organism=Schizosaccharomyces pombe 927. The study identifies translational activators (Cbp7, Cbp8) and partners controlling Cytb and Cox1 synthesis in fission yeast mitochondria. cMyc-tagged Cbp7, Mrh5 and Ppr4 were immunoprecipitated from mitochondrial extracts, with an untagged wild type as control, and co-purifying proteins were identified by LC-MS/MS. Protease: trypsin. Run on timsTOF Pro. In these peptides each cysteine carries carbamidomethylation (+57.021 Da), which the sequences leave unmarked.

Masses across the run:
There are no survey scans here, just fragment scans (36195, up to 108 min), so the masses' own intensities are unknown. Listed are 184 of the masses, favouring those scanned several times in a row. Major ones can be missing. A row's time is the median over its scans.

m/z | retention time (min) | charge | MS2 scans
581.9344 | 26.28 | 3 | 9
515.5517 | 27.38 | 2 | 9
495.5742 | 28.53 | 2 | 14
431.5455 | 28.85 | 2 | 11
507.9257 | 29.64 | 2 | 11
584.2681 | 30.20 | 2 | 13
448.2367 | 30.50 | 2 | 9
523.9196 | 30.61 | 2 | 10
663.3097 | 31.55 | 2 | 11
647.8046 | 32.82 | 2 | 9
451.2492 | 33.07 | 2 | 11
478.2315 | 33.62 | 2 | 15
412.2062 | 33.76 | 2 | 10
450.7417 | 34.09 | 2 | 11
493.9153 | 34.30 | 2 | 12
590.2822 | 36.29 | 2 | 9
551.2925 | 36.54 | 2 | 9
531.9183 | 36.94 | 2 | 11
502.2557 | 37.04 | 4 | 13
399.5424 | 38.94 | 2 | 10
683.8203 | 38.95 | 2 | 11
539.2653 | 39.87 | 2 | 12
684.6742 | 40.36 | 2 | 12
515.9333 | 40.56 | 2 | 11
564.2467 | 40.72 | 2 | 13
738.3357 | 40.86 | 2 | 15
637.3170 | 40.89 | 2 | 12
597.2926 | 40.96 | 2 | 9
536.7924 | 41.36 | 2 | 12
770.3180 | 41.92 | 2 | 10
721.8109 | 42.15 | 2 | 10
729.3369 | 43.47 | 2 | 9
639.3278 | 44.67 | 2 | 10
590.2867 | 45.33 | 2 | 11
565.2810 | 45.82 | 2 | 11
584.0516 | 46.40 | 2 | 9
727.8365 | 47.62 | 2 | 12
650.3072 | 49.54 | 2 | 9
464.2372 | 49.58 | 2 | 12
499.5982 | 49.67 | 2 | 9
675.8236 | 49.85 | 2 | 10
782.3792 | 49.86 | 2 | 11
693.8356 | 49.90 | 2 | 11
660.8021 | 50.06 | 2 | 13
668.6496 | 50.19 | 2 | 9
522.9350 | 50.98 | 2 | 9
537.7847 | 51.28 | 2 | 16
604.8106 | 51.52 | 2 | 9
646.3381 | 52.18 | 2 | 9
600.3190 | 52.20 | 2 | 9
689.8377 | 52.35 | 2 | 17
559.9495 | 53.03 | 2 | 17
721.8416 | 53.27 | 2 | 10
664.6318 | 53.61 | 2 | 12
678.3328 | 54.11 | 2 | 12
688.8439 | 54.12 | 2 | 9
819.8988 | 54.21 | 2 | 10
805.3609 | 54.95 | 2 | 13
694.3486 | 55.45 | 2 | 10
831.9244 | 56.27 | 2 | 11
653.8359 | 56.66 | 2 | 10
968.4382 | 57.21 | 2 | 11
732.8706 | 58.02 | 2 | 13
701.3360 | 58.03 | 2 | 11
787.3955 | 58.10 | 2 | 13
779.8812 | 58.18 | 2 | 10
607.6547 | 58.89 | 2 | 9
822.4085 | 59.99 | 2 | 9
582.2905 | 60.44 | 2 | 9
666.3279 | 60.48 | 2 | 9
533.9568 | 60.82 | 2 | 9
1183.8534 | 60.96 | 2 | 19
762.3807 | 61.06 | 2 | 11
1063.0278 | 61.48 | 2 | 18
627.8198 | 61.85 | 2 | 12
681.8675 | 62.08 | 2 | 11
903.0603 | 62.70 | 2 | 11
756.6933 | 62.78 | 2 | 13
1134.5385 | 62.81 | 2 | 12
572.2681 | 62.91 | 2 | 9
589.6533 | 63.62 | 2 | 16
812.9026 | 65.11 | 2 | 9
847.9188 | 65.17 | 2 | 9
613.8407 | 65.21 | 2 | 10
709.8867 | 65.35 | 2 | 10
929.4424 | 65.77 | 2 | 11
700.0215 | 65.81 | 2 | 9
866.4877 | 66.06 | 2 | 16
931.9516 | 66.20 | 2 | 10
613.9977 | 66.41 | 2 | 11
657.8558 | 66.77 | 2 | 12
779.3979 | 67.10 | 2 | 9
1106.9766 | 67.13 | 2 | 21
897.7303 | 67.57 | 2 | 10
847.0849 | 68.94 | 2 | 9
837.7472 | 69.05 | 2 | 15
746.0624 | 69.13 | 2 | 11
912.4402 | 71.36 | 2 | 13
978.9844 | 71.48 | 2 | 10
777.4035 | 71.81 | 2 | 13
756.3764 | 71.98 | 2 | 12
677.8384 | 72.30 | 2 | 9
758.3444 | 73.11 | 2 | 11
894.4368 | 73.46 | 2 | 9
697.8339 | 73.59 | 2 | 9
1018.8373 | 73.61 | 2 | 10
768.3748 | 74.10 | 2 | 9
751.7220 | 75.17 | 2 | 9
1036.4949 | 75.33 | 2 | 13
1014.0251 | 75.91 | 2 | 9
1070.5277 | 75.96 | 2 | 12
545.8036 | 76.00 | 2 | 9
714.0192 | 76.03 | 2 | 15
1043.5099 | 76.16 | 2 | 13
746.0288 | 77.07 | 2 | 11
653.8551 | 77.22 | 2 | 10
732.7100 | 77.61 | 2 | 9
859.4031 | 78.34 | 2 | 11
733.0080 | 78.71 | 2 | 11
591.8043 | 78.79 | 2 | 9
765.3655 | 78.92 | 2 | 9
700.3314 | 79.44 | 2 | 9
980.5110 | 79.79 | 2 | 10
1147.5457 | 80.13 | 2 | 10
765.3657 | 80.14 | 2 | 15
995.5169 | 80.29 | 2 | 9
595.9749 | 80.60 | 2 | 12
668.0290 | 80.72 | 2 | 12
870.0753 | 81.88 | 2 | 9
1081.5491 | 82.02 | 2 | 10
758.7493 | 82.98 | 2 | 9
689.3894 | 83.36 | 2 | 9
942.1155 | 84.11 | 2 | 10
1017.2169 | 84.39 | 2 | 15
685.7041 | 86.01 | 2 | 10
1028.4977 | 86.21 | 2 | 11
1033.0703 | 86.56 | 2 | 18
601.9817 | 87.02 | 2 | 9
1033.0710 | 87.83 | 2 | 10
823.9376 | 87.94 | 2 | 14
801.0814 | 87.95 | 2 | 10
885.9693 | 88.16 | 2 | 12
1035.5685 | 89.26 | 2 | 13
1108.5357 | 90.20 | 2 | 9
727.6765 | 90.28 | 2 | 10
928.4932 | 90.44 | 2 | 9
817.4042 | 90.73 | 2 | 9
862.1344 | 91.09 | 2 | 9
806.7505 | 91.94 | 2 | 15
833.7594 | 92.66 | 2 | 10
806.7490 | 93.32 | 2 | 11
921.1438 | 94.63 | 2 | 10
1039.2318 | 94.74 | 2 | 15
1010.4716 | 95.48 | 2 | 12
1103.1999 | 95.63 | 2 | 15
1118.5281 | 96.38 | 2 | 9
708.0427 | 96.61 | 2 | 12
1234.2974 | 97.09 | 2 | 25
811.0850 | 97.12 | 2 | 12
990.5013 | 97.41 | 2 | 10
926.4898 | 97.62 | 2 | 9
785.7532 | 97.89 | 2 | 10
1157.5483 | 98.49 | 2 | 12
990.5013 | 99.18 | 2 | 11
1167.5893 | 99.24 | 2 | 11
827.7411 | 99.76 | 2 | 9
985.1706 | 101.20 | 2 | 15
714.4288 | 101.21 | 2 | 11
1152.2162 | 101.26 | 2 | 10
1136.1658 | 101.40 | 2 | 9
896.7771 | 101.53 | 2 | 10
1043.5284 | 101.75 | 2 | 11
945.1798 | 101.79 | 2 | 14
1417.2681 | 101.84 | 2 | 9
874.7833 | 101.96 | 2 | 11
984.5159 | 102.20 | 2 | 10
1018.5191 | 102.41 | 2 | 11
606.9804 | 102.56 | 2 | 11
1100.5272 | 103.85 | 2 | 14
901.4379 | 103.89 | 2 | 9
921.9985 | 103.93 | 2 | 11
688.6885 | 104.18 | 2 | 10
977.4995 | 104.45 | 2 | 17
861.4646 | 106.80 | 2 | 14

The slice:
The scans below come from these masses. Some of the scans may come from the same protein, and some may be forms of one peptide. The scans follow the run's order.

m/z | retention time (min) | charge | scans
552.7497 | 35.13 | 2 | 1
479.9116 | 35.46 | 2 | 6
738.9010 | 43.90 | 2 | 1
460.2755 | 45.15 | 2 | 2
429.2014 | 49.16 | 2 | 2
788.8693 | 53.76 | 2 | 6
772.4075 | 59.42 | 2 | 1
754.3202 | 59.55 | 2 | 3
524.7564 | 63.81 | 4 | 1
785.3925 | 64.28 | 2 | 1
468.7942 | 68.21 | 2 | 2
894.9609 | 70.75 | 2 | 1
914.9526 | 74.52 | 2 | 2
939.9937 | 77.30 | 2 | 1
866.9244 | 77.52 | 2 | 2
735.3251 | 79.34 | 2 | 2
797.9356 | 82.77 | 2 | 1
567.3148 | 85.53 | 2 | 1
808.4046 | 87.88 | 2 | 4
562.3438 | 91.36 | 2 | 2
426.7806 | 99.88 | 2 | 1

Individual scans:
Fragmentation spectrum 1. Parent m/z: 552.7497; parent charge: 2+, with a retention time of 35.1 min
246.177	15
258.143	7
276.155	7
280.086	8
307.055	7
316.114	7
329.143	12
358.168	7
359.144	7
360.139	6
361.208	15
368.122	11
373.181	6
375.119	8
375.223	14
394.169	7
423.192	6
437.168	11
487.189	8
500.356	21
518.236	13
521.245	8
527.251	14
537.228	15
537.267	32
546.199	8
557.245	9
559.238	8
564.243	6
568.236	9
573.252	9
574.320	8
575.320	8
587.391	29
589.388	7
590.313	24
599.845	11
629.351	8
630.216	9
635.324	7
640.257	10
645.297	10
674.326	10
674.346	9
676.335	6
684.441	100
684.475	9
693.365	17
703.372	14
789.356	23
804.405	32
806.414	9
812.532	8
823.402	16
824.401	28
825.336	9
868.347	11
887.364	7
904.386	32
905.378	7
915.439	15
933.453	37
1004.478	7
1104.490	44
Annotated peaks:
ion	m/z
y2 +EK	276.16
y4 +FN	537.27
y5 +H	674.33
y6 +D	789.36
y7 +D	904.39
b5	568.24
y2-H2O	258.14
parent	1104.49
Leading candidate: SLDDHFNEK
Confidence: 90%
Likely interfering peptide: VAETENVDVK [z=2] - y3 361.21, y5 574.32, y7 804.41, y8 933.45

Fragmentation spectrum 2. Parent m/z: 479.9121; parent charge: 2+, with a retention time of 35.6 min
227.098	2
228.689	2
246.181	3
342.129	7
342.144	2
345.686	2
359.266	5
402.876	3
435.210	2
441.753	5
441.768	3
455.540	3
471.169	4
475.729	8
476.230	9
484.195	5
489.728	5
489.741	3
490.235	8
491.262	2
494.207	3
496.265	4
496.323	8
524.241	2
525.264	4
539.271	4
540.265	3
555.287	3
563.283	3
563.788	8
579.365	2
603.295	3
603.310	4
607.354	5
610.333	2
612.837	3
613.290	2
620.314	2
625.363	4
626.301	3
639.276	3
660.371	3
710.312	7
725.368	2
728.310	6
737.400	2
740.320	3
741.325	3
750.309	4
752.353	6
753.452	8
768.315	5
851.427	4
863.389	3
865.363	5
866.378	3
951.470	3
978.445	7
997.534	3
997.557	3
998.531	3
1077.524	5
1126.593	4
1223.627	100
Annotated peaks: no assignments
Leading candidate: unassigned

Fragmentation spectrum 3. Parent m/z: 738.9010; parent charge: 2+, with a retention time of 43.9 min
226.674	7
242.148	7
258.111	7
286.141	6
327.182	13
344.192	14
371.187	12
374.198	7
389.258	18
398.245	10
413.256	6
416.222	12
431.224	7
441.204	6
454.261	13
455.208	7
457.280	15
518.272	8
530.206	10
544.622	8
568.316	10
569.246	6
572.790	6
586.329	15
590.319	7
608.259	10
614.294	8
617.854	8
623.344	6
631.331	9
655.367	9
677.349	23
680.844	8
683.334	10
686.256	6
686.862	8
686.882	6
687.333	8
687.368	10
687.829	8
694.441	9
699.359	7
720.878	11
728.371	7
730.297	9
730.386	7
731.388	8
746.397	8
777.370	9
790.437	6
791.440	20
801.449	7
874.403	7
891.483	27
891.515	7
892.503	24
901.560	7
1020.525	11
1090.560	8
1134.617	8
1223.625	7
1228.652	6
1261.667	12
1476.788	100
Annotated peaks:
ion	m/z
y5	590.32
y6 +S	677.35
y7 +I	790.44
y8 +T	891.48
y9 +E	1020.53
y11 +QL	1261.67
y11++	631.33
b3 +SKQ	344.19
b4 +L	457.28
b5 +E	586.33
b6 +T	687.37
y12-NH3++	686.86
b5-H2O	568.32
parent-NH3++	730.39
parent	1476.79
Leading candidate: SKQLETISSDIQK
Confidence: 99%

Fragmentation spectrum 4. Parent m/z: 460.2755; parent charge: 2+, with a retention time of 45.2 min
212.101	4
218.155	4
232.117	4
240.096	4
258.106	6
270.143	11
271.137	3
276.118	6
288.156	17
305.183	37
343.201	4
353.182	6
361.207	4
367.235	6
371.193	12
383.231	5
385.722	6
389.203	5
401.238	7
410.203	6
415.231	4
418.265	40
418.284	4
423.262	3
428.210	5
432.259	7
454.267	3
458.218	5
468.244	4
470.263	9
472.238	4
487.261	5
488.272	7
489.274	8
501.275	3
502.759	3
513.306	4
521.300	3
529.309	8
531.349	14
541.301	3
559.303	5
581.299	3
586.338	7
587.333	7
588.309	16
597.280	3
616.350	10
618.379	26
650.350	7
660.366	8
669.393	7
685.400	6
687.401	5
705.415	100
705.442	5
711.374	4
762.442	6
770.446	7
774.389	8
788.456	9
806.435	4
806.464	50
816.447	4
Annotated peaks:
ion	m/z
y3 +SAK	305.18
y4 +I	418.27
y5 +I	531.35
y6 +S	618.38
y7 +S	705.42
y8 +T	806.46
b4	389.20
y3-NH3	288.16
y4-NH3	401.24
y7-H2O	687.40
y8-H2O	788.46
b4-H2O	371.19
a4	361.21
int(TSS-H2O)	258.11
int(TSS)	276.12
Leading candidate: LTSSIISAK
Confidence: 99%

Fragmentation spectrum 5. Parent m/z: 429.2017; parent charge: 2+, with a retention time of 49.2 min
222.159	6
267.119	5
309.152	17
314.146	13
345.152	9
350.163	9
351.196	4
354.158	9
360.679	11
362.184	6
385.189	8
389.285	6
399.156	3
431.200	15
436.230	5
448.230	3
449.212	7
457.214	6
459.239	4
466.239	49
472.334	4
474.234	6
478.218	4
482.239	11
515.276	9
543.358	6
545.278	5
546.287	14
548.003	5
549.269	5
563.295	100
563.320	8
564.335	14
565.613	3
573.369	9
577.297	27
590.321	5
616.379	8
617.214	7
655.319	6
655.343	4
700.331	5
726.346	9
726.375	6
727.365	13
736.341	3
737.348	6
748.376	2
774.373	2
Annotated peaks:
ion	m/z
y4	466.24
y5 +P	563.30
y6 +Y	726.35
y3-NH3	362.18
y4-H2O	448.23
y4-NH3	449.21
y5-H2O	545.28
a2	267.12
Leading candidate: MYPSFGR
Confidence: 95%

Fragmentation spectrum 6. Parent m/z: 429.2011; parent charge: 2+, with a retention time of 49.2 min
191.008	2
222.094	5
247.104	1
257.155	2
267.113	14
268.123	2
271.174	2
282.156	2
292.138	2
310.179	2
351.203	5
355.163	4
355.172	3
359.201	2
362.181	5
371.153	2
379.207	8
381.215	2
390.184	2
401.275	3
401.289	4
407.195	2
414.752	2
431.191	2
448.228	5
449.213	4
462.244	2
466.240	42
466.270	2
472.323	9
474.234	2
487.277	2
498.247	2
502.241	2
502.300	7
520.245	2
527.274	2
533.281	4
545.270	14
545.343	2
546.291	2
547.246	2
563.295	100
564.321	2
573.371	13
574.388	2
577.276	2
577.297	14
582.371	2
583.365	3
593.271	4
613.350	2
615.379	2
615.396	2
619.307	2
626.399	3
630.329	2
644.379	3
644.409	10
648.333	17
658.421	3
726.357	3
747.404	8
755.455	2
The same precursor as scan 5 and at about the same time. Recurring here: that scan's y4, y5 and y6.
Annotated peaks:
ion	m/z
y3 +FGR	379.21
y4 +S	466.24
y5 +P	563.30
y6 +Y	726.36
y3-NH3	362.18
y4-H2O	448.23
y4-NH3	449.21
y6-NH3++	355.17
a2	267.11
Leading candidate: MYPSFGR
Confidence: 99%

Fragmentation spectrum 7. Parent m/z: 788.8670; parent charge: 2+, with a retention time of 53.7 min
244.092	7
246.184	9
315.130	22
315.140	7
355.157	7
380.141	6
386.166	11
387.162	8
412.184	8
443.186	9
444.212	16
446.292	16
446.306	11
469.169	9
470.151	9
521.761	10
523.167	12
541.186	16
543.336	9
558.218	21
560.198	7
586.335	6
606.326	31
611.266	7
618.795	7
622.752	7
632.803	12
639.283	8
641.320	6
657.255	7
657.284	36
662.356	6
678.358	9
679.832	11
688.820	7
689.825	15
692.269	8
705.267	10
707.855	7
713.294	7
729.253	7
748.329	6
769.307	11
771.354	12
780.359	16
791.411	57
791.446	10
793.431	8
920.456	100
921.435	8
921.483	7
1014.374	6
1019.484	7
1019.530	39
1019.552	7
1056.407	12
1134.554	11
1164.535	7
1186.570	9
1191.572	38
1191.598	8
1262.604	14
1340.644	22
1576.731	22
Annotated peaks:
ion	m/z
y2 +VK	246.18
y4 +SL	446.29
y5 +C	606.33
y7 +NA	791.41
y8 +E	920.46
y9 +V	1019.53
y10 +D	1134.55
y11 +G	1191.57
y12 +A	1262.60
y13++ +N	688.82
b3 +AEN	315.13
b4 +A	386.17
b5 +G	443.19
b6 +D	558.22
b7 +V	657.28
y13-H2O++	679.83
b6-NH3	541.19
b7-H2O	639.28
b8-NH3	769.31
parent-NH3++	780.36
parent	1576.73
int(EN)	244.09
Leading candidate: AENAGDVENACSLVK
Confidence: 99%

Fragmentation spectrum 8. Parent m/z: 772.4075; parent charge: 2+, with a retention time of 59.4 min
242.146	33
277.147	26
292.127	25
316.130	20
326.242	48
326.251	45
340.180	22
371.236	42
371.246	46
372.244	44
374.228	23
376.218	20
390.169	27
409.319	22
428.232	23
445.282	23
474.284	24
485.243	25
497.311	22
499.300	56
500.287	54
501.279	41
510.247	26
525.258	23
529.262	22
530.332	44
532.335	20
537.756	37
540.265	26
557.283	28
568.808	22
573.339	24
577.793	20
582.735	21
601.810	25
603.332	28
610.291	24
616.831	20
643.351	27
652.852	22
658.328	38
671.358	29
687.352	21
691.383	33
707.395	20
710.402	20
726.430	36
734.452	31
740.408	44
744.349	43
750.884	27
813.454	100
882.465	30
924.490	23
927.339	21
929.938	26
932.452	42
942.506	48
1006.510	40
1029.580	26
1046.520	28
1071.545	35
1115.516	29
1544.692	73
Annotated peaks:
ion	m/z
y3 +PVR	371.24
y4 +Q	499.30
y6 +NI	726.43
y7 +S	813.45
y8 +E	942.51
y9 +E	1071.55
b3 +VIL	326.24
b8	932.45
y8-H2O	924.49
int(LM[+15.9949]E)	390.17
Leading candidate: VILM[+15.9949]EESNIQPVR
Confidence: 99%

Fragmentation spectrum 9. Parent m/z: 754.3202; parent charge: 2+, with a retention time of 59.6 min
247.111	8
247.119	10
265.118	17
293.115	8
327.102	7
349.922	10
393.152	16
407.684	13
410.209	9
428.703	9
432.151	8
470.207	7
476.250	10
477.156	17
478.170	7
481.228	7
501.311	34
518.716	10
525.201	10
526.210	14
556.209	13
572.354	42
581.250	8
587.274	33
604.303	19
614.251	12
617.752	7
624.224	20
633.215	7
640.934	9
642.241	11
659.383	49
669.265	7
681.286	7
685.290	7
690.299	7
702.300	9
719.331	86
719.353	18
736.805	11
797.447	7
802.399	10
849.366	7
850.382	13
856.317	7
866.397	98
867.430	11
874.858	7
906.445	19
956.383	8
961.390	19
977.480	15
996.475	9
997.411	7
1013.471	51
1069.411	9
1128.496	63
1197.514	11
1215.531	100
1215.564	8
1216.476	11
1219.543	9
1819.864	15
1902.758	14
Annotated peaks:
ion	m/z
y4	476.25
y5 +Q	604.30
y6 +D	719.33
y7 +F	866.40
y8 +F	1013.47
y9 +D	1128.50
y10 +S	1215.53
b2 +EY	293.12
b5 +SDF	642.24
y5-NH3	587.27
y6-NH3	702.30
y7-NH3	849.37
y10-H2O	1197.51
y11-NH3++	681.29
b4-H2O	477.16
b5-H2O	624.22
a2	265.12
int(DFFD)	525.20
Leading candidate: EYSDFFDQNSQK
Confidence: 99%

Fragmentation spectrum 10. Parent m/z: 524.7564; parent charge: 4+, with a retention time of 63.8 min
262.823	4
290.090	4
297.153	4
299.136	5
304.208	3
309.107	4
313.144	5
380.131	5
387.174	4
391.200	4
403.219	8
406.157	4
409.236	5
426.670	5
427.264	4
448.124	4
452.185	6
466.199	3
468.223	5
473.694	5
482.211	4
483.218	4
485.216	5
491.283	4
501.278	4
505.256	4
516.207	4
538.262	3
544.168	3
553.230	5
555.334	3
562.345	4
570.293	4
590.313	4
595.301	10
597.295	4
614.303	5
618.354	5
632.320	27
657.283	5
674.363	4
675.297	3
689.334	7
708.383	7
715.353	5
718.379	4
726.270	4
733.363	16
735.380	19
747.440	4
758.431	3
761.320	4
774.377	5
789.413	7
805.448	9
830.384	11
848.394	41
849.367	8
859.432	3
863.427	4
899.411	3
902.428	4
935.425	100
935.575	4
Annotated peaks: no assignments
Leading candidate: not identified

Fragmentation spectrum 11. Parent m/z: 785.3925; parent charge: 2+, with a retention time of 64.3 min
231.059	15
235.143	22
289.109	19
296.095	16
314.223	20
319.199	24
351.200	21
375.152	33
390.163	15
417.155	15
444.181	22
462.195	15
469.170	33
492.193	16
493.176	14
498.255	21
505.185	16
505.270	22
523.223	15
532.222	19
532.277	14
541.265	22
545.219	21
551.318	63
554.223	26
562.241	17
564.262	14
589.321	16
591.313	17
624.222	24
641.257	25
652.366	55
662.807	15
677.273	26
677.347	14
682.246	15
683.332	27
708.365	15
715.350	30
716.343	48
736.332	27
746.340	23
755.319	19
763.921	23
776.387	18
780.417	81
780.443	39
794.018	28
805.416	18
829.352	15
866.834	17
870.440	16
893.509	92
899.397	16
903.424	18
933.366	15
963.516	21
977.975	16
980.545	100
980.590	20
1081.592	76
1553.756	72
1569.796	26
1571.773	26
Annotated peaks:
ion	m/z
y3 +FGK	351.20
y5 +SL	551.32
y6 +T	652.37
y7 +Q	780.42
y8 +L	893.51
y9 +S	980.55
y10 +T	1081.59
b4	375.15
b7 +NTS	677.27
y9-NH3	963.52
y11-H2O++	589.32
parent-H2O++	776.39
Leading candidate: TASDNTSLQTSLFGK
Confidence: 99%

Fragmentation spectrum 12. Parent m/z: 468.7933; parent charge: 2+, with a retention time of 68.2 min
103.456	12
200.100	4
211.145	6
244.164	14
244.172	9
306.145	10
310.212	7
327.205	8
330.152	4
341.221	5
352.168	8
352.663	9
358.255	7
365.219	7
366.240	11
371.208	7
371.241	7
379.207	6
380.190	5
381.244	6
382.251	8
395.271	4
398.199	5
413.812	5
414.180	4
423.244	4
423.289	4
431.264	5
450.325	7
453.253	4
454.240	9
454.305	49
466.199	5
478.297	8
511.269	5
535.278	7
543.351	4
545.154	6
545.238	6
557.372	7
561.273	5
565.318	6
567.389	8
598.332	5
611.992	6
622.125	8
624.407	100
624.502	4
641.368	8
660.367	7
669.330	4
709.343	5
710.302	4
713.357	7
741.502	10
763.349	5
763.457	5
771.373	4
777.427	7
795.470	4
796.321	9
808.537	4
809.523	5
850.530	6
Annotated peaks:
ion	m/z
y2 +PK	244.16
y4 +PL	454.31
y5 +I	567.39
y6 +G	624.41
y8 +AL	808.54
b3 +AGA	200.10
Leading candidate: AGALGIPLPK
Confidence: 98%

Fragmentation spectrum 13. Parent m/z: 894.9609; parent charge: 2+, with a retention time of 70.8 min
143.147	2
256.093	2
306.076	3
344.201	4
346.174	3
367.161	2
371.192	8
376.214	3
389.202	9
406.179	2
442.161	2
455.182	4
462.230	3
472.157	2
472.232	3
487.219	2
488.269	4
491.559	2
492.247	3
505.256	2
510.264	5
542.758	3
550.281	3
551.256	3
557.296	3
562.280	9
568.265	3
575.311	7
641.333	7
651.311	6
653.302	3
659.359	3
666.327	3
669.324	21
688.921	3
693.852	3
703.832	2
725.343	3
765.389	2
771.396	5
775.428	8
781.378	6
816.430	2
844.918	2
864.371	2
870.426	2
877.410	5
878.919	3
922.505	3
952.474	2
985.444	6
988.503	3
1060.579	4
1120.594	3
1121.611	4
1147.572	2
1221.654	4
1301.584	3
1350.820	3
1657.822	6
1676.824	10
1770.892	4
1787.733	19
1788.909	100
Annotated peaks:
ion	m/z
y4	462.23
y5 +I	575.31
y7 +SI	775.43
y8 +F	922.51
y10 +PT	1120.59
y11 +T	1221.65
b5	568.27
b6 +T	669.32
y5-H2O	557.30
y14-NH3++	781.38
y15-H2O	1657.82
b5-NH3	551.26
b6-H2O	651.31
parent	1788.91
int(PTF)	346.17
Leading candidate: LPNDQTPTFSIISNNK
Confidence: 90%
Likely interfering peptide: TSSLVSNICVYADQTK [z=2] - b4 389.20, b5 488.27, y5 562.28, y6 725.34

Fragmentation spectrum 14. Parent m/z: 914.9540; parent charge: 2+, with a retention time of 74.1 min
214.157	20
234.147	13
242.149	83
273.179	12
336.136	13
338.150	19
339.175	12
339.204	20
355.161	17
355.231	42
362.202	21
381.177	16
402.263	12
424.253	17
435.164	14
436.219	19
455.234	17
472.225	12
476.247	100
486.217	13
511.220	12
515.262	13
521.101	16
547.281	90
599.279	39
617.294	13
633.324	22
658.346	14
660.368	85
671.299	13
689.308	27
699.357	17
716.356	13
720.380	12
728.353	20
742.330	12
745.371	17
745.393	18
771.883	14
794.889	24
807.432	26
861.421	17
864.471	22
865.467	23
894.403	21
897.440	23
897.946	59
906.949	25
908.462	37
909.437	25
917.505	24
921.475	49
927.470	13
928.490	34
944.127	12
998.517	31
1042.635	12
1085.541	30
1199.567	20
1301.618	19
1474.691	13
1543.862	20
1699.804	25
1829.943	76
Annotated peaks:
ion	m/z
y2 +SK	234.15
y3 +Q	362.20
y4 +N	476.25
y5 +A	547.28
y6 +L	660.37
y7 +F	807.43
y9 +GG	921.48
y11 +DY	1199.57
y14 +SST	1474.69
b2 +LQ	242.15
b3 +L	355.23
b7	745.37
b4-H2O	424.25
b7-NH3	728.35
a2	214.16
Leading candidate: LQLSSTDYGGFLANQSK
Confidence: 99%

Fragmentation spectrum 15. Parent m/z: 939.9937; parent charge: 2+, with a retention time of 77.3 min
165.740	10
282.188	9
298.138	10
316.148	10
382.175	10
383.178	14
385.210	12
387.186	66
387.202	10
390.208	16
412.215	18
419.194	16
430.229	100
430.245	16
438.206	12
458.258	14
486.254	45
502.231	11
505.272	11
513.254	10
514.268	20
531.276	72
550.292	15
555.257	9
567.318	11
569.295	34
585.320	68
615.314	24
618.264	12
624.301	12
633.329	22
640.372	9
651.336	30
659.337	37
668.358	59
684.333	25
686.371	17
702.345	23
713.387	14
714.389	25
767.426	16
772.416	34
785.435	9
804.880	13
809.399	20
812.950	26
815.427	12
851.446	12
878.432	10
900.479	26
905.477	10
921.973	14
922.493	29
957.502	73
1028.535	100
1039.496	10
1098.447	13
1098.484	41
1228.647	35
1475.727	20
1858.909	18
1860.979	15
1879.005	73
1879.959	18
Annotated peaks:
ion	m/z
y4	430.23
y5 +T	531.28
y6 +Q	659.34
y7 +L	772.42
y8 +Q	900.48
y9 +G	957.50
y10 +A	1028.54
y12 +SL	1228.65
b5	550.29
b6 +T	651.34
b8 +SL	851.45
b9 +A	922.49
y3-NH3	316.15
y4-H2O	412.22
b4-H2O	385.21
b6-H2O	633.33
Leading candidate: LSTTFTSLAGQLQTPEGK
Confidence: 99%

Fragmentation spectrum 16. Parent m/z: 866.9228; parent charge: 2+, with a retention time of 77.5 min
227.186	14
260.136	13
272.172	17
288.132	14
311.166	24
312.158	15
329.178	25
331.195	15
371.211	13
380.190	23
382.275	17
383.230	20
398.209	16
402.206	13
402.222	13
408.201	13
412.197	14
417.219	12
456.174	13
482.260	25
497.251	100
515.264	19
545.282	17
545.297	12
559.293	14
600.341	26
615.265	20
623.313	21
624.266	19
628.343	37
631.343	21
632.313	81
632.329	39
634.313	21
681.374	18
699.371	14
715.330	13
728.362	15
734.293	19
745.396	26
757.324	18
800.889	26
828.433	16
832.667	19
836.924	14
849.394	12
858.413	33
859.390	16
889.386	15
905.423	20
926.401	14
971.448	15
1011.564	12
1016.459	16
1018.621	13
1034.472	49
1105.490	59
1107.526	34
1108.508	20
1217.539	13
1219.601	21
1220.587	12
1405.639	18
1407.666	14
Annotated peaks:
ion	m/z
y3 +NQR	417.22
y4 +Q	545.28
y5 +S	632.31
y6 +I	745.40
y7 +C	905.42
y8 +E	1034.47
y9 +A	1105.49
b3 +NLT	329.18
b4 +W	515.26
b5 +I	628.34
b6 +A	699.37
b7 +E	828.43
y6-NH3	728.36
y8-H2O	1016.46
y13-H2O++	800.89
b3-H2O	311.17
b3-NH3	312.16
b4-H2O	497.25
b6-H2O	681.37
b8-NH3	971.45
parent-NH3++	858.41
int(TW)	288.13
Leading candidate: NLTWIAECISQNQR
Confidence: 99%

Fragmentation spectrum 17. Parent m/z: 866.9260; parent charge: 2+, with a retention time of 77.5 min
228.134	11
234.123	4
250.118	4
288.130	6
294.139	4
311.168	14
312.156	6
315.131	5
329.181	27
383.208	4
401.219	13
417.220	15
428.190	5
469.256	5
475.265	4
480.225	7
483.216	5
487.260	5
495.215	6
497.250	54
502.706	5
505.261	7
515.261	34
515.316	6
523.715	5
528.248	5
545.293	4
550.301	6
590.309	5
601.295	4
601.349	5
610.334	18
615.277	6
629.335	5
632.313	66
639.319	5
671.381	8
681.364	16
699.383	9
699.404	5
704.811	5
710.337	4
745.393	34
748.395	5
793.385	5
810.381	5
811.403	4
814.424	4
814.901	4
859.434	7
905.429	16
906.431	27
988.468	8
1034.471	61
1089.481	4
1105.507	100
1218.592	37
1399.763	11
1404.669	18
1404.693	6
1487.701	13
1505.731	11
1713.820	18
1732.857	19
Same precursor as scan 16 and at about the same time. Shared peaks include scan 16's b4, b6, y3, y5, y6, y7, y8 and y9.
Annotated peaks:
ion	m/z
y3 +NQR	417.22
y5 +SQ	632.31
y6 +I	745.39
y7 +C	905.43
y8 +E	1034.47
y9 +A	1105.51
y10 +I	1218.59
y11 +W	1404.67
y12 +T	1505.73
b2 +NL	228.13
b3 +T	329.18
b4 +W	515.26
b6 +IA	699.38
b8 +EC	988.47
y4-NH3	528.25
y5-NH3	615.28
y12-H2O	1487.70
b3-H2O	311.17
b3-NH3	312.16
b4-H2O	497.25
b5-H2O	610.33
b7-NH3	811.40
int(LTW-H2O)	383.21
int(LTW)	401.22
Leading candidate: NLTWIAECISQNQR
Confidence: 99%

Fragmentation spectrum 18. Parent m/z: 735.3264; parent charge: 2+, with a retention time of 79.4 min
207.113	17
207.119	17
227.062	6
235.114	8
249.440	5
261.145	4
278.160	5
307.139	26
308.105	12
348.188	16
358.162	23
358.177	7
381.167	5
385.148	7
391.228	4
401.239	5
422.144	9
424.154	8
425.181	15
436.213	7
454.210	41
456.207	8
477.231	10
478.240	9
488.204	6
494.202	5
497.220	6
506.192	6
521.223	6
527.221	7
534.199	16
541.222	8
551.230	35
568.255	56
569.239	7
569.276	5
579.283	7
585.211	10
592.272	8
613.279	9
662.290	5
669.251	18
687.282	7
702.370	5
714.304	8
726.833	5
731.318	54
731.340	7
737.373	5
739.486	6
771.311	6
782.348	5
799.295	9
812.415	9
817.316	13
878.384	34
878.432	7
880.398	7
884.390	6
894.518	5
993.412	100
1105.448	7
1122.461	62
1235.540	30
Annotated peaks:
ion	m/z
y2 +CK	307.14
y3 +F	454.21
y4 +N	568.26
y5 +Y	731.32
y6 +F	878.38
y7 +D	993.41
y7++	497.22
y8 +E	1122.46
y9 +L	1235.54
b3 +AYL	348.19
b4 +E	477.23
b5 +D	592.27
y4-NH3	551.23
y5-NH3	714.30
y7-H2O++	488.20
y8-NH3	1105.45
b7-H2O	884.39
a2	207.11
int(FC)	308.11
int(LED)	358.16
int(FYN)	425.18
int(YLED)	521.22
int(YNFC)	585.21
Leading candidate: AYLEDFYNFCK
Confidence: 99%

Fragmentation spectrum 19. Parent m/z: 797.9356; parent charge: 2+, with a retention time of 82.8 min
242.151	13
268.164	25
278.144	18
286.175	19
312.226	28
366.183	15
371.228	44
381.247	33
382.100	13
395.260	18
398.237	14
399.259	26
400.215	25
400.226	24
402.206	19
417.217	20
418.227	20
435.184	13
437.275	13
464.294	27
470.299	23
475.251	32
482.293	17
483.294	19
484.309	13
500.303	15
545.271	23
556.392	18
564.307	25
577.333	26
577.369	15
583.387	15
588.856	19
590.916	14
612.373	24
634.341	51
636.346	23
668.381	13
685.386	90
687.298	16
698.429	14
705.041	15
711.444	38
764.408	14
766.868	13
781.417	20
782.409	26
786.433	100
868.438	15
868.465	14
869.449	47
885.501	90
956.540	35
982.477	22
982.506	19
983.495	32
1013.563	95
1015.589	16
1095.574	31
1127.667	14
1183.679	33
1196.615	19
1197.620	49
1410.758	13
Annotated peaks:
ion	m/z
y6	634.34
y7 +F	781.42
y8 +S	868.44
y9 +N	982.48
y10 +I	1095.57
y11 +T	1196.62
y13 +TI	1410.76
b3 +AIT	286.18
b4 +I	399.26
b5 +T	500.30
b3-H2O	268.16
b4-H2O	381.25
b5-H2O	482.29
Leading candidate: AITITINSFGTELSK
Confidence: 99%

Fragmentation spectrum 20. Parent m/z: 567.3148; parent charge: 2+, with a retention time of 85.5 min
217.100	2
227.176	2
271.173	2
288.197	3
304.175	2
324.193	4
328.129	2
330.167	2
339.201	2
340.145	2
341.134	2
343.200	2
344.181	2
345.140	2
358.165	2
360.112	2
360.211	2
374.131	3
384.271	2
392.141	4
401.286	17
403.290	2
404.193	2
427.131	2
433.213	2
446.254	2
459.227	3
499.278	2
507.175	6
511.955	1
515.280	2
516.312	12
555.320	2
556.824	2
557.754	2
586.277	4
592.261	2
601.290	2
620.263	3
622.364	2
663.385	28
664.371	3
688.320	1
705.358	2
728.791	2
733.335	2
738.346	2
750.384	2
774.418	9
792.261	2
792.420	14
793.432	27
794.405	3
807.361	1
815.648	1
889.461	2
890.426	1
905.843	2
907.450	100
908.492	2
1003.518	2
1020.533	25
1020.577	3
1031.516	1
Annotated peaks:
ion	m/z
y2 +IR	288.20
y3 +L	401.29
y4 +D	516.31
y5 +F	663.39
y6 +E	792.42
y7 +D	907.45
y8 +L	1020.53
b2 +LL	227.18
b6	733.34
y2-NH3	271.17
y4-NH3	499.28
y6-H2O	774.42
y7-NH3	890.43
y8-NH3	1003.52
b3-H2O	324.19
int(DEF-H2O)	374.13
int(DEF)	392.14
Leading candidate: LLDEFDLIR
Confidence: 99%

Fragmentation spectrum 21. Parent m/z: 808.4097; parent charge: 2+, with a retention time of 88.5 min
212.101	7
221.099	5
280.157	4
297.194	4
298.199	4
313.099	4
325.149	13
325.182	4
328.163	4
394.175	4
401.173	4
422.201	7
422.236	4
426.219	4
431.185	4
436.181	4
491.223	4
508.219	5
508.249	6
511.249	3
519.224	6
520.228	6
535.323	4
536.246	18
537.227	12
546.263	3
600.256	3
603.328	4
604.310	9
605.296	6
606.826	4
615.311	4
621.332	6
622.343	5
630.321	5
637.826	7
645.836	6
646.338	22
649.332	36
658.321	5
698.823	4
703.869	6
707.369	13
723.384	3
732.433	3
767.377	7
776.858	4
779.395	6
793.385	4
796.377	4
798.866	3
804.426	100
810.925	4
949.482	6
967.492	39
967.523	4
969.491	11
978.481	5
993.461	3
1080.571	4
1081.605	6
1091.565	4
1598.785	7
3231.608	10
Annotated peaks:
ion	m/z
y4	536.25
y5 +I	649.33
b7	804.43
b8 +Y	967.49
b9 +I	1080.57
y4-NH3	519.22
b4-NH3	431.19
b6-H2O	630.32
b8-H2O	949.48
Leading candidate: FNSVLSRYIQCTK
Confidence: 35%
Runners-up: FNSVLRSYIQCTK, probability 5%; anything else, probability 60%
The order of two neighbouring residues is in doubt.

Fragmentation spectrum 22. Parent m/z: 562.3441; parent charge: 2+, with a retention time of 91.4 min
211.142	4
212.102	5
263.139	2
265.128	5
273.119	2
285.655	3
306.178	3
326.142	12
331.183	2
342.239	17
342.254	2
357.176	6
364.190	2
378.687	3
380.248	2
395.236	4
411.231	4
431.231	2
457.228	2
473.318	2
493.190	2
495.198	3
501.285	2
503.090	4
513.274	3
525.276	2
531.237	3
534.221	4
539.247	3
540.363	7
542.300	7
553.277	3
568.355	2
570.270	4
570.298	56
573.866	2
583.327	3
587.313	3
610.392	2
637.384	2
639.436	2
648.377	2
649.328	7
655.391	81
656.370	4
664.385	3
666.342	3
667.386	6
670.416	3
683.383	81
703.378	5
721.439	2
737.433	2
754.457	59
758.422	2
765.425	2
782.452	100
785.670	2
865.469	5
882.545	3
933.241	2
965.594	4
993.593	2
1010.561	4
Annotated peaks:
ion	m/z
y3 +PIL	342.24
b5	570.30
b5++	285.66
b6 +I	683.38
b7 +V	782.45
b3-NH3	326.14
b5-NH3	553.28
b7-NH3	765.43
a5	542.30
a6	655.39
a7	754.46
int(PI)	211.14
Leading candidate: DRALNIVPIL
Confidence: 90%

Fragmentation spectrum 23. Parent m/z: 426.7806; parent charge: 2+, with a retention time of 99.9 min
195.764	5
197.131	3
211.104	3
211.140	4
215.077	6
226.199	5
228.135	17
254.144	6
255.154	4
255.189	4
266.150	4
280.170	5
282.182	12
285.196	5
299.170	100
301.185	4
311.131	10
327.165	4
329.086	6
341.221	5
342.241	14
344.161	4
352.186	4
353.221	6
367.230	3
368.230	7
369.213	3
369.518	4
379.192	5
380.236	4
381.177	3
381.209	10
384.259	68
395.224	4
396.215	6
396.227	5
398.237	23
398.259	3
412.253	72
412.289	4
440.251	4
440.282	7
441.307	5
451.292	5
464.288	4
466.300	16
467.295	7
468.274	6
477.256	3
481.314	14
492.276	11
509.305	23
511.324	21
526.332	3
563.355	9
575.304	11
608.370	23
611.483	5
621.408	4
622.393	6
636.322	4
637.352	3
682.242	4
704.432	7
Against scan 22, this peptide measures about 271.13 Da lighter. Shared peaks include scan 22's y3. Moved by the same mass: that scan's b5 to 299.17 (b3 here), b6 to 412.25 (b4 here), b7 to 511.32 (b5 here).
Annotated peaks:
ion	m/z
y3 +PIL	342.24
y4 +V	441.31
b3 +ALN	299.17
b4 +I	412.25
b5 +V	511.32
b6 +P	608.37
b4-NH3	395.22
b7-NH3	704.43
a4	384.26
int(LNIV)	440.28
Leading candidate: ALNIVPIL
Confidence: 98%

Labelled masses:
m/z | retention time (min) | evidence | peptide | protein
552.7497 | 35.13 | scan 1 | SLDDHFNEK | vma6
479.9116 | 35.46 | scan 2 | unknown | -
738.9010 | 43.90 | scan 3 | SKQLETISSDIQK | mrp49
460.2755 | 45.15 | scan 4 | LTSSIISAK | vma6
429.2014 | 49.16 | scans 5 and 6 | MYPSFGR | vma6
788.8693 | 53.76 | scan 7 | AENAGDVENACSLVK | vma6
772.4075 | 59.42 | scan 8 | VILM[+15.9949]EESNIQPVR | ppe1
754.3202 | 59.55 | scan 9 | EYSDFFDQNSQK | vma6
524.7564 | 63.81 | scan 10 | unknown | -
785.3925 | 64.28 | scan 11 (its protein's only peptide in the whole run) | TASDNTSLQTSLFGK | nup40 (rests on one peptide)
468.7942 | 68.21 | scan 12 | AGALGIPLPK | mrp49
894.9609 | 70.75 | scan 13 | LPNDQTPTFSIISNNK | mrp49
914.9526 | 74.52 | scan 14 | LQLSSTDYGGFLANQSK | vma6
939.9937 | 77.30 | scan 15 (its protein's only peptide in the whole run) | LSTTFTSLAGQLQTPEGK | SPCC965.06 (rests on one peptide)
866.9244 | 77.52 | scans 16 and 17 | NLTWIAECISQNQR | vma6
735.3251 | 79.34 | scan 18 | AYLEDFYNFCK | vma6
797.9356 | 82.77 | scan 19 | AITITINSFGTELSK | vma6
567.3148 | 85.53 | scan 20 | LLDEFDLIR | vma6
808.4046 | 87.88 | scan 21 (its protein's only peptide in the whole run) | FNSVLSRYIQCTK (only a guess) | poz1, if the peptide is right (rests on one peptide)
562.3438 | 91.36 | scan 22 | DRALNIVPIL | vma6
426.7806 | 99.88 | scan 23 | ALNIVPIL | vma6

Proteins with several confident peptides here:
- Scans 1, 4, 5, 6, 7, 9, 14, 16, 17, 18, 19, 20, 22 and 23: 12 peptides of V-type proton ATPase subunit d (vma6, O13753). These scans cover residues 44-69, 74-82, 184-194, 216-230, 236-242, 254-289 and 320-343 of its 343 residues.
- Scans 3, 12 and 13: 3 peptides of Large ribosomal subunit protein mL61 (mrp49, C6Y4D2). These scans cover residues 17-26, 72-87 and 96-108 of its 135 residues.